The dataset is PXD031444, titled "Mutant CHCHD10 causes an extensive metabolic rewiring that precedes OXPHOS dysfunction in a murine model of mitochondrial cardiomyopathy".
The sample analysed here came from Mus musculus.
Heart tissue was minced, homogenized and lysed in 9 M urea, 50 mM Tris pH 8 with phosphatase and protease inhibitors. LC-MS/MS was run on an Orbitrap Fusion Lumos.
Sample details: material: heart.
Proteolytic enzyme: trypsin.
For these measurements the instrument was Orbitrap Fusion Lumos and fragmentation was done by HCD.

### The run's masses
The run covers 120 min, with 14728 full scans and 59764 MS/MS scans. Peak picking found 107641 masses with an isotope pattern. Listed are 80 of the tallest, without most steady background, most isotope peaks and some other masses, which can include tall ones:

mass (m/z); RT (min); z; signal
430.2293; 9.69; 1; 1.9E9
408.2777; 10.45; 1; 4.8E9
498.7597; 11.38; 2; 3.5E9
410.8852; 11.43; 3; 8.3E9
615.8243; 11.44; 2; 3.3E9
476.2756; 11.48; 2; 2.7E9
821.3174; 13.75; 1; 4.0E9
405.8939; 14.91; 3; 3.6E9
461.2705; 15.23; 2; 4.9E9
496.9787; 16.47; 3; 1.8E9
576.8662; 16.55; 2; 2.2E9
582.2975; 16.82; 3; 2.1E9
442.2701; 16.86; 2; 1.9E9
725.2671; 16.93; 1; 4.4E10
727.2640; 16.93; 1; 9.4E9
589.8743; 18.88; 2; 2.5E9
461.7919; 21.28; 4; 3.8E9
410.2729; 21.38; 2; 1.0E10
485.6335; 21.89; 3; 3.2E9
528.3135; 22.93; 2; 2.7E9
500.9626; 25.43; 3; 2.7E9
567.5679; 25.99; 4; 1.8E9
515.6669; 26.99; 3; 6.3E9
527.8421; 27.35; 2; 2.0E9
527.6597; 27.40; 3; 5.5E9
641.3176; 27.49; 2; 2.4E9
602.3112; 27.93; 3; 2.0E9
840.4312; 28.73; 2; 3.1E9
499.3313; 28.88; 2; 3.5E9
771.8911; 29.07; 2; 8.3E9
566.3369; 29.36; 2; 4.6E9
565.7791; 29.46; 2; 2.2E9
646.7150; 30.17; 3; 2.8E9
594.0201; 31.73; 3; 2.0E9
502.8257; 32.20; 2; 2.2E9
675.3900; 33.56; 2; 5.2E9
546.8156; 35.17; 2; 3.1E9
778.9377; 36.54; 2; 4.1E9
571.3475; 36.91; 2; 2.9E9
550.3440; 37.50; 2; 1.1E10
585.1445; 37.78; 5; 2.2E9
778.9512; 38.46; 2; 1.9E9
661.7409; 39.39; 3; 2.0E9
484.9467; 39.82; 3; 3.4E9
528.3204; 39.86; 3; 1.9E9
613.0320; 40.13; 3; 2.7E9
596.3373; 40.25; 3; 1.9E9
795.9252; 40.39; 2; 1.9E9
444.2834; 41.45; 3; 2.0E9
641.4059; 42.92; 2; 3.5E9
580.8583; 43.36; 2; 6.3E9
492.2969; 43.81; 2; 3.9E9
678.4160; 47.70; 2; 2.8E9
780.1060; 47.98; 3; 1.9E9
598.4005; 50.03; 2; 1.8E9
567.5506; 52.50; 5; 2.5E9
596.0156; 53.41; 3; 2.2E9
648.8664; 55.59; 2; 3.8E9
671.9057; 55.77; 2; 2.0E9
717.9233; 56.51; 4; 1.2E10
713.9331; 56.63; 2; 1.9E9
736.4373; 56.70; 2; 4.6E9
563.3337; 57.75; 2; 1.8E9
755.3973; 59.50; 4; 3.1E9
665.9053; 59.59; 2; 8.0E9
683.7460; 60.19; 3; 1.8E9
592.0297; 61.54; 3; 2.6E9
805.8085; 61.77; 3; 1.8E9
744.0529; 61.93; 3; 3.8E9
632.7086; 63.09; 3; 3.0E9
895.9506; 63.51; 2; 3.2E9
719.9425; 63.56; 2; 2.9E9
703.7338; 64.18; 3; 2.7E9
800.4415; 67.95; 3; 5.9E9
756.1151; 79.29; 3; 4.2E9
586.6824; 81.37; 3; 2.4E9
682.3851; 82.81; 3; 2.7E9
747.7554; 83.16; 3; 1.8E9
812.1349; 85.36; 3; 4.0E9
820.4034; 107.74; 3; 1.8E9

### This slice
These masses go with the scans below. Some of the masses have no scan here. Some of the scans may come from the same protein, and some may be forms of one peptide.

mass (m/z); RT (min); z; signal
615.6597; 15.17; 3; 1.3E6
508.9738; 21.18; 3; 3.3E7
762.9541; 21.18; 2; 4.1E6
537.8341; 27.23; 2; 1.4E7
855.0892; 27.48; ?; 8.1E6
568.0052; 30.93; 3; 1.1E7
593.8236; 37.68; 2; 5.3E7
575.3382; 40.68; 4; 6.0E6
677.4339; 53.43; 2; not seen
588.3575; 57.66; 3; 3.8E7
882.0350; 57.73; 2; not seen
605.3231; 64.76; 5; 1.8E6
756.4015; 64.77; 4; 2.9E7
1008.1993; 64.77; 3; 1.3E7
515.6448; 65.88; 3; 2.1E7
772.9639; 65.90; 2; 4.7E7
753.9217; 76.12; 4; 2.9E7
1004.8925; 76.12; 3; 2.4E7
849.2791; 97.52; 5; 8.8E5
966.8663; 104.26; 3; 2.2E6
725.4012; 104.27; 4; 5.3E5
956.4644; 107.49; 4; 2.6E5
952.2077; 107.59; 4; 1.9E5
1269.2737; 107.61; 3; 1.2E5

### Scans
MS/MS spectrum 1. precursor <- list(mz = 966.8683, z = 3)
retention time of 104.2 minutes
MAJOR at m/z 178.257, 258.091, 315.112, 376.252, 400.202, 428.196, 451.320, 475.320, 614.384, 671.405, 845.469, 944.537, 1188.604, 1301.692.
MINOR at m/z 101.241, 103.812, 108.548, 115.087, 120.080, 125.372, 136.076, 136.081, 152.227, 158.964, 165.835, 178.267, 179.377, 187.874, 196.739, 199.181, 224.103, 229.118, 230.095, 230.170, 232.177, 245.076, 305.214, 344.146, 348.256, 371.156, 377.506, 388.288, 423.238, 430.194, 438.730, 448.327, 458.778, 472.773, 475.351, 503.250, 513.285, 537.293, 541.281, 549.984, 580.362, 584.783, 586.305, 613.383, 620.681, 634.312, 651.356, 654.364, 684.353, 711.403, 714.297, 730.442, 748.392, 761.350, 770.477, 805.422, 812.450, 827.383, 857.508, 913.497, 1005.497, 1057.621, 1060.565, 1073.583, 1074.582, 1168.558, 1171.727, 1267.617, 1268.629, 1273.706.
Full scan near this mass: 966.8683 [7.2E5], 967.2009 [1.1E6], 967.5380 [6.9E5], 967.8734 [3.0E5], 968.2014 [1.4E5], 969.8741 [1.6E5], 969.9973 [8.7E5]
Suggested sequence: [+304.2071]-AVPTGDVEDLPC[+57.0215]GLLLSSVGYK[+304.2071]
ID confidence: 0.99
Ions assigned:
475.320	b2
671.405	y3
1301.692	b10
451.320	y1
315.112	internal PC[+57.0215]G
1188.604	b9
845.469	b6
944.537	b7
428.196	internal LPC[+57.0215]G
376.252	b1
614.384	y2
258.091	internal PC[+57.0215]
541.281	internal PC[+57.0215]GLL
857.508	y5
770.477	y4
136.076	imm. Y
371.156	internal PTGD
305.214	tag ion
1057.621	y7
472.773	y6 2+
230.095	internal PC[+57.0215]-CO
1074.582	b8 13C
1073.583	b8
730.442	b5
229.118	internal VE
654.364	internal PC[+57.0215]GLLL
348.256	a1
245.076	internal ED
344.146	internal DVE
Likely interfering peptide: [+304.2071]-WGEAGAEYVVESTGVFTTMEK[+304.2071]/3 at m/z 967.16, with y2 580.362, y3 711.403, b4 748.392, b5 805.422, y4 812.450, y5 913.497, b7 1005.497, y6 1060.565, b8 1168.558

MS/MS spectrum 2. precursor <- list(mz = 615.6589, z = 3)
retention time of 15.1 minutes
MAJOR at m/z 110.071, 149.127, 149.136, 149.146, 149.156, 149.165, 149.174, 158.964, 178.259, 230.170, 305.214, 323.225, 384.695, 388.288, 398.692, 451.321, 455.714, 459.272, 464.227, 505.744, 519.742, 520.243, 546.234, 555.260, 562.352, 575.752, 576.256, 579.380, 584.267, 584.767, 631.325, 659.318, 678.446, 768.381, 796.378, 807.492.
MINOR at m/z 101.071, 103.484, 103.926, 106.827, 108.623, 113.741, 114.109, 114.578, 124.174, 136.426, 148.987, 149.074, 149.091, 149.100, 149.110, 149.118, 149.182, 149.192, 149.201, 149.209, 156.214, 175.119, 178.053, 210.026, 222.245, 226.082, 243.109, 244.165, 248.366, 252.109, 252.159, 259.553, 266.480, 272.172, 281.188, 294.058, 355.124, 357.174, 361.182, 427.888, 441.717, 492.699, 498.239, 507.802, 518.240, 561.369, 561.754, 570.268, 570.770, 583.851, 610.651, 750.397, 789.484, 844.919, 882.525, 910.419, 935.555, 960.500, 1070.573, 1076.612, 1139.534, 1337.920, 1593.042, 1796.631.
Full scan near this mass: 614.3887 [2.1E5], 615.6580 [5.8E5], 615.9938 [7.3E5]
Suggested sequence: RMEELHNQEVQK[+304.2071]
ID confidence: 0.99
Ions assigned:
451.321	y1
579.380	y2
110.071	imm. H
659.318	b5
546.234	b4
455.714	b7 2+
520.243	b8 2+ 13C
584.767	b9 2+ 13C
678.446	y3
796.378	b6
519.742	b8 2+
562.352	y2-NH3
584.267	b9 2+
398.692	b6 2+
768.381	a6
305.214	tag ion
576.256	b9-NH3 2+ 13C
575.752	b9-NH3 2+
459.272	y5-H2O 2+
631.325	a5
807.492	y4
518.240	a4
910.419	b7
789.484	y4-H2O
935.555	y5
561.369	y2-H2O
101.071	imm. Q

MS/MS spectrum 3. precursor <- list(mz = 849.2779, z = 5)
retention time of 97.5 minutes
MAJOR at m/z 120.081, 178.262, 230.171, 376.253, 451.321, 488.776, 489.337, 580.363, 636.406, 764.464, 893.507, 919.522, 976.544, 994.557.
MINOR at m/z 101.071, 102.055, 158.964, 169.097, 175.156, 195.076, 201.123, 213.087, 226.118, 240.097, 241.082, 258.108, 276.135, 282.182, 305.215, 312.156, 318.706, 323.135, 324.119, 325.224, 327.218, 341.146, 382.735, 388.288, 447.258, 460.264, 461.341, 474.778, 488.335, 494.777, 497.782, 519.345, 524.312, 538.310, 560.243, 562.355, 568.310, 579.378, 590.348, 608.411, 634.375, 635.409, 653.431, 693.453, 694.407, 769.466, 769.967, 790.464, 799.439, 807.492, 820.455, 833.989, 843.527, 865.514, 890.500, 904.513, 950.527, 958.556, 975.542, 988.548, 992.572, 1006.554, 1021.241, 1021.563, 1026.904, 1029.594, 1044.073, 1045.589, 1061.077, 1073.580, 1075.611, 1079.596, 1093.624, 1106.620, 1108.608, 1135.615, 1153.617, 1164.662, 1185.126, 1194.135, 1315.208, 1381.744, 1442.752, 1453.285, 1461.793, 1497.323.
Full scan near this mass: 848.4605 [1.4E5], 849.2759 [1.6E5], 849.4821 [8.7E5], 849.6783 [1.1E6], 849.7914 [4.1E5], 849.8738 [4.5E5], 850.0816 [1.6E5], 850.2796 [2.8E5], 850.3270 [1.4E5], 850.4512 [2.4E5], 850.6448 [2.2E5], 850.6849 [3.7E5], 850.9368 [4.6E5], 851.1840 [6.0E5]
Suggested sequence: [+304.2071]-ALFQETVAPAIEK[+304.2071]DFK[+304.2071]EGTFDANNLEK[+304.2071]
ID confidence: 0.99
Ions assigned:
489.337	b2
636.406	b3
451.321	y1
580.363	y2
120.081	imm. F
764.464	b4
976.544	b6-H2O
376.253	b1
893.507	b5
994.557	b6
305.215	tag ion
693.453	y3
562.355	y2-H2O
1026.904	y19 3+
276.135	internal FQ
101.071	imm. Q
169.097	internal AP
258.108	internal QE
958.556	internal PAIEK[+304.2071]D
1093.624	b7
992.572	y6
1164.662	b8
608.411	a3
807.492	y4
240.097	internal QE-H2O
1075.611	b7-H2O
790.464	y4-NH3
1061.077	y13 2+
201.123	internal TV
975.542	y6-NH3
461.341	a2
282.182	internal PAI
904.513	y5-NH3
102.055	imm. E
843.527	internal PAIEK[+304.2071]
865.514	a5

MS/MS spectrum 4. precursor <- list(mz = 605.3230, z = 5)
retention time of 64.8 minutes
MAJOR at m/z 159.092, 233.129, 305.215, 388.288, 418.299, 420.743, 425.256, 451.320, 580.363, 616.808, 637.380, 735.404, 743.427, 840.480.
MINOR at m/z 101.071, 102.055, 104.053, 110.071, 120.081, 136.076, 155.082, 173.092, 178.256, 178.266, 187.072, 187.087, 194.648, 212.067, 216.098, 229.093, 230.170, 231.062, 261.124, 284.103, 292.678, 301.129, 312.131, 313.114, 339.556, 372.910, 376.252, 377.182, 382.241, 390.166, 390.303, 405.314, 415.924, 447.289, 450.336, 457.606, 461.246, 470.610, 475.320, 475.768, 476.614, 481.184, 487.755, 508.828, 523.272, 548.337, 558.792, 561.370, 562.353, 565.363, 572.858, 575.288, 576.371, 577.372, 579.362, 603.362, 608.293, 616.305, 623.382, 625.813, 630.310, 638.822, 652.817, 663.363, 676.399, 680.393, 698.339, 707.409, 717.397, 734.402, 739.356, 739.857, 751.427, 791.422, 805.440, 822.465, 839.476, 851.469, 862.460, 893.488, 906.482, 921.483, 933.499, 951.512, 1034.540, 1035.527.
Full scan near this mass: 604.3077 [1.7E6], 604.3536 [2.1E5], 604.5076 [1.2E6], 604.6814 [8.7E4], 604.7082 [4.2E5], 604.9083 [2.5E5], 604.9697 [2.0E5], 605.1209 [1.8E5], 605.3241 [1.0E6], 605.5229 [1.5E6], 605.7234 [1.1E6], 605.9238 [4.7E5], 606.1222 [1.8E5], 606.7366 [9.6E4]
Suggested sequence: [+304.2071]-LGEMWNNTAADDK[+304.2071]QPYEK[+304.2071]
ID confidence: 0.99
Ions assigned:
735.404	b4
159.092	imm. W
580.363	y2
451.320	y1
840.480	y4
305.215	tag ion
233.129	internal PY-CO
743.427	y3
420.743	y4 2+
418.299	b1
921.483	b5
734.402	internal ADDK[+304.2071]
475.320	b2
663.363	y12 3+
562.353	y2-H2O
136.076	imm. Y
791.422	internal DDK[+304.2071]Q
1035.527	b6
707.409	a4
261.124	internal PY
561.370	internal K[+304.2071]Q
576.371	a3
104.053	imm. M
101.071	imm. Q
548.337	internal DK[+304.2071]
229.093	internal NN
216.098	internal NT
822.465	y4-H2O
676.399	internal DK[+304.2071]Q
301.129	internal WN
717.397	b4-H2O
390.166	internal PYE
893.488	a5
390.303	a1
851.469	y9 2+
155.082	internal TA-H2O
187.072	internal GE
231.062	internal DD
951.512	y5-NH3
173.092	internal TA
102.055	imm. E
475.768	y5-H2O 2+

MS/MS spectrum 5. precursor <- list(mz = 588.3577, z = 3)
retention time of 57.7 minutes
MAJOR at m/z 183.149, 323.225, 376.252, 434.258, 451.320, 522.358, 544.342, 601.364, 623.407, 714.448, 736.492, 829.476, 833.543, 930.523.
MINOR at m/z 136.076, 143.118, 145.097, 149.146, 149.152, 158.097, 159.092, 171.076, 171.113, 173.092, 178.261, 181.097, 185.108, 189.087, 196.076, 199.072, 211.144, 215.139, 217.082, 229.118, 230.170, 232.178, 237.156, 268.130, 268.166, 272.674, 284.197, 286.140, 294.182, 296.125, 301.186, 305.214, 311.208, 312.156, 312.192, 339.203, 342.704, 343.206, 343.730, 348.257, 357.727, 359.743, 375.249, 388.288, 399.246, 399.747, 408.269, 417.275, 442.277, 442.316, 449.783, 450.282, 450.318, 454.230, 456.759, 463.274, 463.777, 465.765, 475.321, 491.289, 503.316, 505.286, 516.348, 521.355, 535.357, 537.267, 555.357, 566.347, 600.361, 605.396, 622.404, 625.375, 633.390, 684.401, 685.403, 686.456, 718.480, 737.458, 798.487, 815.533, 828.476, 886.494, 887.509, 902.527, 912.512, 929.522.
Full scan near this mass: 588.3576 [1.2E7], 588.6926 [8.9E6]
Suggested sequence: [+304.2071]-APAGIDTPLTAK[+304.2071]
ID confidence: 0.99
Ions assigned:
601.364	b4
623.407	y3
376.252	b1
451.320	y1
522.358	y2
829.476	b6
183.149	internal PL-CO
930.523	b7
833.543	y5
714.448	b5
544.342	b3
736.492	y4
211.144	internal PL
912.512	b7-H2O
305.214	tag ion
294.182	internal TPL-H2O
408.269	y5-H2O 2+
312.192	internal TPL
454.230	internal PAGID
217.082	internal DT
417.275	y5 2+
686.456	a5
286.140	internal GID
348.257	a1
171.113	internal GI
815.533	y5-H2O
902.527	a7
229.118	internal ID
143.118	internal GI-CO
605.396	y3-H2O
516.348	a3
359.743	y4-H2O 2+
685.403	y11-H2O 2+
215.139	internal LT
189.087	internal DT-CO
718.480	y4-H2O
463.274	y11 3+
339.203	internal PAGI
199.072	internal DT-H2O
145.097	internal TA-CO
173.092	internal TA

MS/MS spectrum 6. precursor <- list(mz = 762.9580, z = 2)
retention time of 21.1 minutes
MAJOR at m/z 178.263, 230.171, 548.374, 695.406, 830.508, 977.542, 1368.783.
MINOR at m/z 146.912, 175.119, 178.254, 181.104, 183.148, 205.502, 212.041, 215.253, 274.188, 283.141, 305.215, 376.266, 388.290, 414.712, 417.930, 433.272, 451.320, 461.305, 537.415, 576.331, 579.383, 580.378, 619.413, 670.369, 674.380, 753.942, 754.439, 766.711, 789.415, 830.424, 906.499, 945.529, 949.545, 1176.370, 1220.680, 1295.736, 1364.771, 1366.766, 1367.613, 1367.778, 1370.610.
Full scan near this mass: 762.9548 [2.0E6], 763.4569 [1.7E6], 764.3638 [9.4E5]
Suggested sequence: FK[+304.2071]DPNAPK[+304.2071]
ID confidence: 0.98
Ions assigned:
695.406	b3
548.374	y2
830.508	y5
977.542	b6
451.320	y1
619.413	y3
580.378	b2
949.545	a6
906.499	b5
305.215	tag ion
754.439	p-NH3 2+
753.942	p-H2O 2+
945.529	y6
283.141	internal PNA

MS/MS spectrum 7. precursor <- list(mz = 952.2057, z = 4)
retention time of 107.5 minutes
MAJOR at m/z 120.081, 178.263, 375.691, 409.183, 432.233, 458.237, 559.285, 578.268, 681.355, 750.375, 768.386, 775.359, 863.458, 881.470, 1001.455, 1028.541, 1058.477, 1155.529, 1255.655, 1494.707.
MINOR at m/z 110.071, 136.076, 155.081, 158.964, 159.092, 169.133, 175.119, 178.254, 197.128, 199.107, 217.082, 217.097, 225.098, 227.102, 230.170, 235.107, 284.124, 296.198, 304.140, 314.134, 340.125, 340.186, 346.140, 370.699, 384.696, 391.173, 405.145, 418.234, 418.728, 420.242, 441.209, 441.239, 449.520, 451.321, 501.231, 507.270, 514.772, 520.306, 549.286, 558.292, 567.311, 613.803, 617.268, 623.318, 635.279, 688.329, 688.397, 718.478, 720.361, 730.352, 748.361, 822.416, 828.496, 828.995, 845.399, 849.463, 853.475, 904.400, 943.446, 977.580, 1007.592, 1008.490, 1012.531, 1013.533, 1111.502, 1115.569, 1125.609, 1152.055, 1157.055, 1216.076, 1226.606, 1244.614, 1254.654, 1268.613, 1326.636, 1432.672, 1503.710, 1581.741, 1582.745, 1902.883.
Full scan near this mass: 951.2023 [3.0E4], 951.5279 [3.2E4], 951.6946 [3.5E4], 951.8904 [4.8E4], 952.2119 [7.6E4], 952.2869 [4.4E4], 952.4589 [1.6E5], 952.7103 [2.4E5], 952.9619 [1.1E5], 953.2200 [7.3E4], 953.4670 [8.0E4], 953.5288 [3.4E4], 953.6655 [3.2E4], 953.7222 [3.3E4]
Suggested sequence: [+304.2071]-DFNSIFSEMGAWTLPSHSPELPGPESETPGER
ID confidence: 0.99
Ions assigned:
1155.529	y11
768.386	b4
881.470	b5
750.375	b4-H2O
120.081	imm. F
775.359	y7
578.268	y11 2+
1028.541	b6
1058.477	y10
1494.707	y14
458.237	y4
559.285	y5
681.355	b3
1001.455	y9
409.183	internal PSHS
863.458	b5-H2O
159.092	imm. W
420.242	b1
501.231	y9 2+
1244.614	b8
635.279	internal PSHSPE
853.475	a5
110.071	imm. H
567.311	b2
904.400	y8
1582.745	y15 13C
1503.710	b11
1268.613	y12
217.097	internal FS-H2O
227.102	internal PE
155.081	internal PG
225.098	internal SH
284.124	internal GPE
441.209	y4-NH3
688.329	y6
1216.076	y23 2+
1432.672	b10
314.134	internal SPE
1581.741	y15
199.107	internal TP
1115.569	b7
235.107	internal FS
175.119	y1
405.145	internal SEMG
1008.490	y19 2+
217.082	internal SE
1902.883	y18
1152.055	y21 2+
1226.606	b8-H2O
340.186	internal PEL

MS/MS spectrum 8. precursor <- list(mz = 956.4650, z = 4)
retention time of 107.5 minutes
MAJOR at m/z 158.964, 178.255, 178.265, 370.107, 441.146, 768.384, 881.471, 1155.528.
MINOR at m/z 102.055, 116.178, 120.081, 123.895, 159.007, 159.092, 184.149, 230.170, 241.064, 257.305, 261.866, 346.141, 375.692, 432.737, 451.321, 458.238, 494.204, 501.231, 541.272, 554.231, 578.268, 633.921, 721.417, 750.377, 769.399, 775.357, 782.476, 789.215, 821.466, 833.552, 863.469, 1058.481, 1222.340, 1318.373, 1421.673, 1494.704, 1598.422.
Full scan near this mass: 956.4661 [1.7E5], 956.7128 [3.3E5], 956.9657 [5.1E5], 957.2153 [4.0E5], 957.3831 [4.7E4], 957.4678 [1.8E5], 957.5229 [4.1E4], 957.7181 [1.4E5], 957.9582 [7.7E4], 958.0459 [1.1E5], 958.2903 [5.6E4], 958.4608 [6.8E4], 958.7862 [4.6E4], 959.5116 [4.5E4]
Suggested sequence: [+304.2071]-DFNSIFSEM[+15.9949]GAWTLPSHSPELPGPESETPGER at M+1
ID confidence: 0.55
Other contenders: [+304.2071]-DFNSIFSEMGAW[+15.9949]TLPSHSPELPGPESETPGER at M+1 0.20; [+304.2071]-DFNSIFSEMGAWTLPSH[+15.9949]SPELPGPESETPGER at M+1 0.10
Ions assigned (top candidate):
881.471	b5
1155.528	y11
768.384	b4
120.081	imm. F
458.238	y4
578.268	y11 2+
750.377	b4-H2O
159.092	imm. W
1058.481	y10
501.231	y9 2+
1494.704	y14
775.357	y7
863.469	b5-H2O
541.272	y5-H2O
102.055	imm. E

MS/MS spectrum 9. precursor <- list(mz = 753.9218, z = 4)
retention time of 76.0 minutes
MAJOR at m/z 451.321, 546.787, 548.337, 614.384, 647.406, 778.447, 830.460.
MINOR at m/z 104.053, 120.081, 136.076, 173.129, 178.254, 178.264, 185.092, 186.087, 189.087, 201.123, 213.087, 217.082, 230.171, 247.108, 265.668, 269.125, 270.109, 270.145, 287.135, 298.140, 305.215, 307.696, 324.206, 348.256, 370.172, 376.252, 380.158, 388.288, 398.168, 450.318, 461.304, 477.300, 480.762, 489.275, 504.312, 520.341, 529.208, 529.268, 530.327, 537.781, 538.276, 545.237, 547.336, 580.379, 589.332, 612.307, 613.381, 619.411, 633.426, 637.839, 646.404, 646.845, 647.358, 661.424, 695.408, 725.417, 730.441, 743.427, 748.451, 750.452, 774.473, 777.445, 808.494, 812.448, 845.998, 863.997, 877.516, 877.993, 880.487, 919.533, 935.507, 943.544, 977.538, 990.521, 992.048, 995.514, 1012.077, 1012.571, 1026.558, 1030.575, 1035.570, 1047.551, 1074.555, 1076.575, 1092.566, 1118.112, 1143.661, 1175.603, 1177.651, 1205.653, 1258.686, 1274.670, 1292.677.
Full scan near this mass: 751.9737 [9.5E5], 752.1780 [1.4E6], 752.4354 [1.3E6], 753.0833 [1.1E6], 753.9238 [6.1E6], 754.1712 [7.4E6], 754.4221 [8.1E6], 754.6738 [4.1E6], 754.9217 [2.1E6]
Suggested sequence: [+304.2071]-ATAVMPDGQFK[+304.2071]DISLSEYK[+304.2071]
ID confidence: 0.99
Ions assigned:
647.406	b4
778.447	b5
548.337	b3
614.384	y2
451.321	y1
830.460	y4
1030.575	y6
935.507	b12 2+
743.427	y3
398.168	internal PDGQ
104.053	imm. M
695.408	internal FK[+304.2071]D
213.087	internal PD
477.300	b2
376.252	b1
305.215	tag ion
619.411	a4
943.544	y5
270.109	internal PDG
136.076	imm. Y
1118.112	y14 2+
201.123	internal IS
990.521	b7
1026.558	b14-H2O 2+
919.533	y10 2+
173.129	internal IS-CO
750.452	a5
217.082	internal SE
520.341	a3
1012.571	y6-H2O
1035.570	b14 2+
530.327	b3-H2O
307.696	y2 2+
992.048	b13 2+
977.538	internal PDGQFK[+304.2071]
189.087	internal SE-CO
877.993	b11 2+
812.448	y4-H2O
845.998	y9 2+
120.081	imm. F
580.379	internal FK[+304.2071]
725.417	y3-H2O
808.494	internal FK[+304.2071]DI
1143.661	y7
1047.551	b8
661.424	internal K[+304.2071]DI
1175.603	b9
1258.686	y8
185.092	internal PD-CO
545.237	internal PDGQF
186.087	internal GQ
748.451	internal K[+304.2071]DIS
1012.077	y12 2+
348.256	a1

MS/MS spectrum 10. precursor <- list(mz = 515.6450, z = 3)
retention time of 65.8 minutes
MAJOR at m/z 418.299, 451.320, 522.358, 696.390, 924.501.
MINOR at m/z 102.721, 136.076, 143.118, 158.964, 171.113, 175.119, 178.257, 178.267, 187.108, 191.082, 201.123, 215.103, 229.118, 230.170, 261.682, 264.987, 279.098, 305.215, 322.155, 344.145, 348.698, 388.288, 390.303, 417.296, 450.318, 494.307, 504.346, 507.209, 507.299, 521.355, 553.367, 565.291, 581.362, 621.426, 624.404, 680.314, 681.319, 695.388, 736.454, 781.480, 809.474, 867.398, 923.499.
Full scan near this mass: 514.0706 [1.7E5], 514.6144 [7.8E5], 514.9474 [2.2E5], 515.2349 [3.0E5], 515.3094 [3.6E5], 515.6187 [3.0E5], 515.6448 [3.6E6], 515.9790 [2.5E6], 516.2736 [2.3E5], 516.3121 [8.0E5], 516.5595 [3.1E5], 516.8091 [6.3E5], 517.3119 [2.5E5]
Suggested sequence: [+304.2071]-LYDIDVAK[+304.2071]
ID confidence: 0.99
Ions assigned:
696.390	b3
522.358	y2
924.501	b5
451.320	y1
418.299	b1
581.362	b2
187.108	internal DV-CO
621.426	y3
229.118	internal DI
736.454	y4
136.076	imm. Y
305.215	tag ion
809.474	b4
201.123	internal DI-CO
390.303	a1
279.098	internal YD
215.103	internal DV
143.118	internal VA-CO
344.145	internal DID
553.367	a2
507.209	internal YDID
171.113	internal VA
504.346	y2-H2O
781.480	a4
261.682	y2 2+

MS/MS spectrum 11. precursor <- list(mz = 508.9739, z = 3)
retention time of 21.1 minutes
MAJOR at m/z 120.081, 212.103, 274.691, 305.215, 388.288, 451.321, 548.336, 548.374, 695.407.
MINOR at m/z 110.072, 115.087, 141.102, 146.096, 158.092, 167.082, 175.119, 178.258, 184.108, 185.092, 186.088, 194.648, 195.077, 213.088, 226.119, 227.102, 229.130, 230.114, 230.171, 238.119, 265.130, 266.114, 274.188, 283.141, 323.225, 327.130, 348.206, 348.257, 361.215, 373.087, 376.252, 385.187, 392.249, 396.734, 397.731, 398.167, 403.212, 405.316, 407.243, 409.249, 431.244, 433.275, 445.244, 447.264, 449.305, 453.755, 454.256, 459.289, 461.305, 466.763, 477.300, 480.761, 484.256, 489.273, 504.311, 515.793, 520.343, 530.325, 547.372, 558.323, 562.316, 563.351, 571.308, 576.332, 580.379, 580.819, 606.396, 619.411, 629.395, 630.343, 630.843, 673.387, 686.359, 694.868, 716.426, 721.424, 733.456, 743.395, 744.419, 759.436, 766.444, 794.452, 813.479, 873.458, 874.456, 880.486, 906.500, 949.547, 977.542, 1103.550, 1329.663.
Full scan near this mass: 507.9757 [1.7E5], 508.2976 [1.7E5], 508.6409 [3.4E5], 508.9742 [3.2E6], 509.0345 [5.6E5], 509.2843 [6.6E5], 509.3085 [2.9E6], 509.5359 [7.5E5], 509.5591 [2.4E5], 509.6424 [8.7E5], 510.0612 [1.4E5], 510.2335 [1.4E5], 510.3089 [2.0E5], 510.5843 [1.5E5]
Same neutral mass as scan 6, in a different charge state and at about the same time. The peaks in common include that scan's b2, b3, b5, b6, y1, y2 and y3.
Suggested sequence: FK[+304.2071]DPNAPK[+304.2071]
ID confidence: 0.99
Ions assigned:
548.374	y2
695.407	b3
451.321	y1
274.691	y2 2+
212.103	internal PN
120.081	imm. F
548.336	internal K[+304.2071]D
305.215	tag ion
283.141	internal PNA
580.379	b2
619.411	y3
327.130	internal DPN
184.108	internal PN-CO
489.273	b6 2+
716.426	y4-NH3
213.088	internal DP
563.351	b2-NH3
733.456	y4
185.092	internal DP-CO
906.500	b5
348.206	b3 2+
186.088	internal NA
398.167	internal DPNA
520.343	internal K[+304.2071]D-CO
445.244	b5-NH3 2+
977.542	b6
407.243	y5-NH3 2+
759.436	internal K[+304.2071]DPN
480.761	b6-NH3 2+
396.734	b4 2+
813.479	y5-NH3
453.755	b5 2+
158.092	internal NA-CO
949.547	a6

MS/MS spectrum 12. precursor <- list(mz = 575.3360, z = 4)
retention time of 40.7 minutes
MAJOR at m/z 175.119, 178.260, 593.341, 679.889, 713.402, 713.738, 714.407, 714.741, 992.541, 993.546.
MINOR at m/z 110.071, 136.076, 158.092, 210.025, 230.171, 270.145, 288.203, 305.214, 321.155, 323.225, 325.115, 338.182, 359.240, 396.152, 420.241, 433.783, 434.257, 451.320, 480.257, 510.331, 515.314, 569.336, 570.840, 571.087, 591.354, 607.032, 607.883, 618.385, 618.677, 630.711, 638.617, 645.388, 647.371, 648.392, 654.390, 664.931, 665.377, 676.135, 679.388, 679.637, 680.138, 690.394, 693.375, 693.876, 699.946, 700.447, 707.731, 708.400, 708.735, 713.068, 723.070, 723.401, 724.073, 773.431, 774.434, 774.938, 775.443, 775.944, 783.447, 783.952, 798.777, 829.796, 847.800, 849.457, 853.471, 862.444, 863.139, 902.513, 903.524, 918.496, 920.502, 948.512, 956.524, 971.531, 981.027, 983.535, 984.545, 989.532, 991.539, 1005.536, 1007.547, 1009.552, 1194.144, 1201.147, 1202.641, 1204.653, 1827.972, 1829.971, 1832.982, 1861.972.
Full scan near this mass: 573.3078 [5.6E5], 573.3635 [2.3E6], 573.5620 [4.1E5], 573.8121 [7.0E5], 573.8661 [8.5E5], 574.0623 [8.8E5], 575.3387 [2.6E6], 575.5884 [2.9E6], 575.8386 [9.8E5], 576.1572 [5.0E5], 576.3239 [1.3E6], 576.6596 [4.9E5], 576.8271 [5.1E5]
Suggested sequence: [+304.2071]-EK[+304.2071]YEK[+304.2071]DIAAYR
ID confidence: 0.99
Ions assigned:
593.341	y5
175.119	y1
569.336	b6 3+
654.390	b9 3+
630.711	b8 3+
305.214	tag ion
338.182	y2
136.076	imm. Y
570.840	y7 2+
607.032	b7 3+
434.257	b1
158.092	y1-NH3
321.155	y2-NH3
571.087	p-NH3 4+
433.783	b2 2+
480.257	y4
515.314	b3 2+

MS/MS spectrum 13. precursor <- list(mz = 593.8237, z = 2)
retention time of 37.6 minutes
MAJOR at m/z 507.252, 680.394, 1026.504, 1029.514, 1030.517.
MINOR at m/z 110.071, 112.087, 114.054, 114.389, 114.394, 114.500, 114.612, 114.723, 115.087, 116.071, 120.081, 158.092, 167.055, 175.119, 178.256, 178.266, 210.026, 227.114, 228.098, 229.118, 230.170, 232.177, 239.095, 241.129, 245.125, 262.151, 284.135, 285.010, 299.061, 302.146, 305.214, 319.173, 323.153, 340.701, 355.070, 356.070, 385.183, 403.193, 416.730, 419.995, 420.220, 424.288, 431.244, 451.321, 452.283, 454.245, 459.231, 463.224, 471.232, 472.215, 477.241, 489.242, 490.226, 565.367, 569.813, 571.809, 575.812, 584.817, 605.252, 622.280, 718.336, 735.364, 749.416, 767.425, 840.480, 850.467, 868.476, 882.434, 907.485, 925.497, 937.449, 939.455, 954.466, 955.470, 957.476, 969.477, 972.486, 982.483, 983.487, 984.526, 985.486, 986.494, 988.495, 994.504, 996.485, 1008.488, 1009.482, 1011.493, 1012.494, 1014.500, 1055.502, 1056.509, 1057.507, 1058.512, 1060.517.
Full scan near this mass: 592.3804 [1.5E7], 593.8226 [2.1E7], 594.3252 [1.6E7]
Suggested sequence: [+304.2071]-FLDSTGSR
ID confidence: 0.99
Ions assigned:
507.252	y5
680.394	b3
175.119	y1
452.283	b1
158.092	y1-NH3
565.367	b2
302.146	y3-NH3
767.425	b4
735.364	y7
584.817	p-H2O 2+
489.242	y5-H2O
245.125	y2-NH3
305.214	tag ion
622.280	y6
420.220	y4
925.497	b6
424.288	a1
319.173	y3
605.252	y6-NH3
868.476	b5
112.087	imm. R-NH3
490.226	y5-NH3
749.416	b4-H2O
403.193	y4-NH3
840.480	a5
120.081	imm. F
262.151	y2
850.467	b5-H2O
718.336	y7-NH3
907.485	b6-H2O
229.118	internal LD

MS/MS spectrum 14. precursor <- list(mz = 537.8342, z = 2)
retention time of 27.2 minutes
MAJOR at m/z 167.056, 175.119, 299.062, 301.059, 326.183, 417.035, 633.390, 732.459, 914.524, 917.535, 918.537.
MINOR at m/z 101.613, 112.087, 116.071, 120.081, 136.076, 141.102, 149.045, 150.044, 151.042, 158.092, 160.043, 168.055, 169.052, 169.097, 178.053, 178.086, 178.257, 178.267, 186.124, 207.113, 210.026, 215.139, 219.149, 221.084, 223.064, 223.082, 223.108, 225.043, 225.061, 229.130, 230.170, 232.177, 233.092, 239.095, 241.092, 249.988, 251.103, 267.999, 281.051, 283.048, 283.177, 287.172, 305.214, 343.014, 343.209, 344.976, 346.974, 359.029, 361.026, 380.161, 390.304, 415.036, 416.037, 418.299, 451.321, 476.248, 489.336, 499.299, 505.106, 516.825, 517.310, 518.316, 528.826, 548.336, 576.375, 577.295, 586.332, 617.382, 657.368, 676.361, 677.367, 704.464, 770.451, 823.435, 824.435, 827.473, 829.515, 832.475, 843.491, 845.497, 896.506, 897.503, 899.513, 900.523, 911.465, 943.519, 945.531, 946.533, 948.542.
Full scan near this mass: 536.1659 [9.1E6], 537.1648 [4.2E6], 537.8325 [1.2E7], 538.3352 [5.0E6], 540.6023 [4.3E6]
Suggested sequence: [+304.2071]-LASGVPAR
ID confidence: 0.99
Ions assigned:
326.183	y3-NH3
175.119	y1
732.459	b5
633.390	b4
657.368	y7
418.299	b1
343.209	y3
704.464	a5
305.214	tag ion
489.336	b2
390.304	a1
586.332	y6
499.299	y5
528.826	p-H2O 2+
229.130	y2-NH3
158.092	y1-NH3
112.087	imm. R-NH3
829.515	b6

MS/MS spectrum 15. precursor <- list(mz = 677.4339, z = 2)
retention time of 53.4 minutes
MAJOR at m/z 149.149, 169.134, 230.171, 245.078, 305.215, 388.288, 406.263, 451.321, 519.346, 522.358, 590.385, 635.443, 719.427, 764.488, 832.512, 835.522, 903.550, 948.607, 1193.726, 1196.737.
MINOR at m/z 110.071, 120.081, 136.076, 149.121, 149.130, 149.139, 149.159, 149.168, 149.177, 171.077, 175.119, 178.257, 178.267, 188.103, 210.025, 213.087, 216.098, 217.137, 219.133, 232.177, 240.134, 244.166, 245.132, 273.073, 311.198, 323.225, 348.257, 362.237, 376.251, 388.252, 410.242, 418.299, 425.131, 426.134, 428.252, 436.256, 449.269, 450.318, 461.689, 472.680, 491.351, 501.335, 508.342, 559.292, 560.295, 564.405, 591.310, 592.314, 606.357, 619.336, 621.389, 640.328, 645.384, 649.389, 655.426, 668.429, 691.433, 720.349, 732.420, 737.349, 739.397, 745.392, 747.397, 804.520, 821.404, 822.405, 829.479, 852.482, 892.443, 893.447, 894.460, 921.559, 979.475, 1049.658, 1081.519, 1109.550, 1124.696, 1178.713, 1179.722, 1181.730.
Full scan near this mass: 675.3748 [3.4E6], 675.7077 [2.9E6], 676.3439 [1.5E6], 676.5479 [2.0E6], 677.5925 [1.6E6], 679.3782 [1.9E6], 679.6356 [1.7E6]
Suggested sequence: [+304.2071]-TLAEIAK[+304.2071]
ID confidence: 0.95
Ions assigned:
719.427	b4
451.321	y1
522.358	y2
832.512	b5
406.263	b1
305.215	tag ion
903.550	b6
519.346	b2
590.385	b3
635.443	y3
948.607	y6
835.522	y5
764.488	y4
668.429	p-H2O 2+
691.433	a4
804.520	a5
501.335	b2-H2O
491.351	a2

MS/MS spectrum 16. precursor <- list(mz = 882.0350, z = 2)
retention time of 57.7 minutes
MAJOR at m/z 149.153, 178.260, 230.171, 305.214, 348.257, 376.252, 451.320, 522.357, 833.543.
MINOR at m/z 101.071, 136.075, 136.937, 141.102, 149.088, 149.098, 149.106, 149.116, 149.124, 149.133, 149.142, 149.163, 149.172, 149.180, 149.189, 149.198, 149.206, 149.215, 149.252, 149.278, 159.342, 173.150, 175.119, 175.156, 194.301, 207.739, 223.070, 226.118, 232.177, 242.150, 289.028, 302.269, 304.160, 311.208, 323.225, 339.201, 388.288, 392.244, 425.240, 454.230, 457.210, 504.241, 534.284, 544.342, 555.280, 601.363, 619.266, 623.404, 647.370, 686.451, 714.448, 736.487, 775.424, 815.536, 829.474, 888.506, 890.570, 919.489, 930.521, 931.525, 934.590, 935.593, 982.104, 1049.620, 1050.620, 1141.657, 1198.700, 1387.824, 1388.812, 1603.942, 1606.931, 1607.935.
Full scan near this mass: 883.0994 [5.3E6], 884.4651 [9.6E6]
The same neutral mass as scan 5, in a different charge state and at about the same time. Shared peaks include that scan's b5, b6, b7, y1, y2, y3, y4 and y5.
Suggested sequence: [+304.2071]-APAGIDTPLTAK[+304.2071]
ID confidence: 0.99
Ions assigned:
376.252	b1
348.257	a1
833.543	y5
451.320	y1
305.214	tag ion
522.357	y2
623.404	y3
829.474	b6
544.342	b3
935.593	y6 13C
601.363	b4
454.230	internal PAGID
934.590	y6
930.521	b7
226.118	internal PAG
1387.824	y11
714.448	b5
1049.620	y7
242.150	internal AGI
815.536	y5-H2O
736.487	y4
555.280	internal PAGIDT
339.201	internal PAGI
686.451	a5

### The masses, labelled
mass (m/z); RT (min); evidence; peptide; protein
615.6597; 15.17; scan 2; RMEELHNQEVQK[+304.2071]; Nono
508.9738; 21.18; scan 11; FK[+304.2071]DPNAPK[+304.2071]; Hmgb1
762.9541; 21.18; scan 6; FK[+304.2071]DPNAPK[+304.2071]; Hmgb1
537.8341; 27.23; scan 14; [+304.2071]-LASGVPAR; a variant or close relative of MAb 110 light chain (A0A0F7R5U8)
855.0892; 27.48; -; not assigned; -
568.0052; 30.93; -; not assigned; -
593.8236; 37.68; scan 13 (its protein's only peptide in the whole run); [+304.2071]-FLDSTGSR; Bzw2 (rests on one peptide)
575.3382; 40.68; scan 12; [+304.2071]-EK[+304.2071]YEK[+304.2071]DIAAYR; Hmgb1 (or a close relative)
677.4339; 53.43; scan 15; [+304.2071]-TLAEIAK[+304.2071]; Nono (or a close relative)
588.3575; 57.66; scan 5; [+304.2071]-APAGIDTPLTAK[+304.2071]; Mrpl41
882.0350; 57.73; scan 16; [+304.2071]-APAGIDTPLTAK[+304.2071]; Mrpl41
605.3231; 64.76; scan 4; [+304.2071]-LGEMWNNTAADDK[+304.2071]QPYEK[+304.2071]; Hmgb1
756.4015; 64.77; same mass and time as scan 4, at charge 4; [+304.2071]-LGEMWNNTAADDK[+304.2071]QPYEK[+304.2071]; Hmgb1
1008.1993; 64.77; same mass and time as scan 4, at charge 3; [+304.2071]-LGEMWNNTAADDK[+304.2071]QPYEK[+304.2071]; Hmgb1
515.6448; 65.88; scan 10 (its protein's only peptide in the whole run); [+304.2071]-LYDIDVAK[+304.2071]; Rpl23a (rests on one peptide)
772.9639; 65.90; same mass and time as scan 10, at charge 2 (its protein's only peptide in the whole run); [+304.2071]-LYDIDVAK[+304.2071]; Rpl23a (rests on one peptide)
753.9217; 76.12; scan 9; [+304.2071]-ATAVMPDGQFK[+304.2071]DISLSEYK[+304.2071]; Prdx1
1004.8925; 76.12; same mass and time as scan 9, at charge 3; [+304.2071]-ATAVMPDGQFK[+304.2071]DISLSEYK[+304.2071]; Prdx1
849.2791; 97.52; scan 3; [+304.2071]-ALFQETVAPAIEK[+304.2071]DFK[+304.2071]EGTFDANNLEK[+304.2071]; Mrpl41
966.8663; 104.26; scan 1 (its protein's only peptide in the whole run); [+304.2071]-AVPTGDVEDLPC[+57.0215]GLLLSSVGYK[+304.2071]; Fdxr (rests on one peptide)
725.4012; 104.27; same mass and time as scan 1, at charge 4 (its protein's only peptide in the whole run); [+304.2071]-AVPTGDVEDLPC[+57.0215]GLLLSSVGYK[+304.2071]; Fdxr (rests on one peptide)
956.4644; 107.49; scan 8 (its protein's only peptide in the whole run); [+304.2071]-DFNSIFSEM[+15.9949]GAWTLPSHSPELPGPESETPGER at M+1 (site uncertain); Hax1 (rests on one peptide)
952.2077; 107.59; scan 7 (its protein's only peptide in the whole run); [+304.2071]-DFNSIFSEMGAWTLPSHSPELPGPESETPGER; Hax1 (rests on one peptide)
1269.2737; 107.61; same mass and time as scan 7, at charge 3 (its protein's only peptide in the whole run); [+304.2071]-DFNSIFSEMGAWTLPSHSPELPGPESETPGER; Hax1 (rests on one peptide)

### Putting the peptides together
- Scans 2 and 15: 2 peptides of Non-POU domain-containing octamer-binding protein (Nono, Q99K48). These scans cover residues 122-128 and 327-338 of its 473 residues. 1 of the peptides could also come from a close relative.
- Scans 3, 5 and 16: 2 peptides of Large ribosomal subunit protein mL41 (Mrpl41, Q9CQN7). These scans cover residues 76-114 of its 135 residues.
- Scans 4, 6, 11 and 12: 3 peptides of High mobility group protein B1 (Hmgb1, P63158). These scans cover residues 89-96, 129-146 and 153-163 of its 215 residues. 1 of the peptides could also come from a close relative.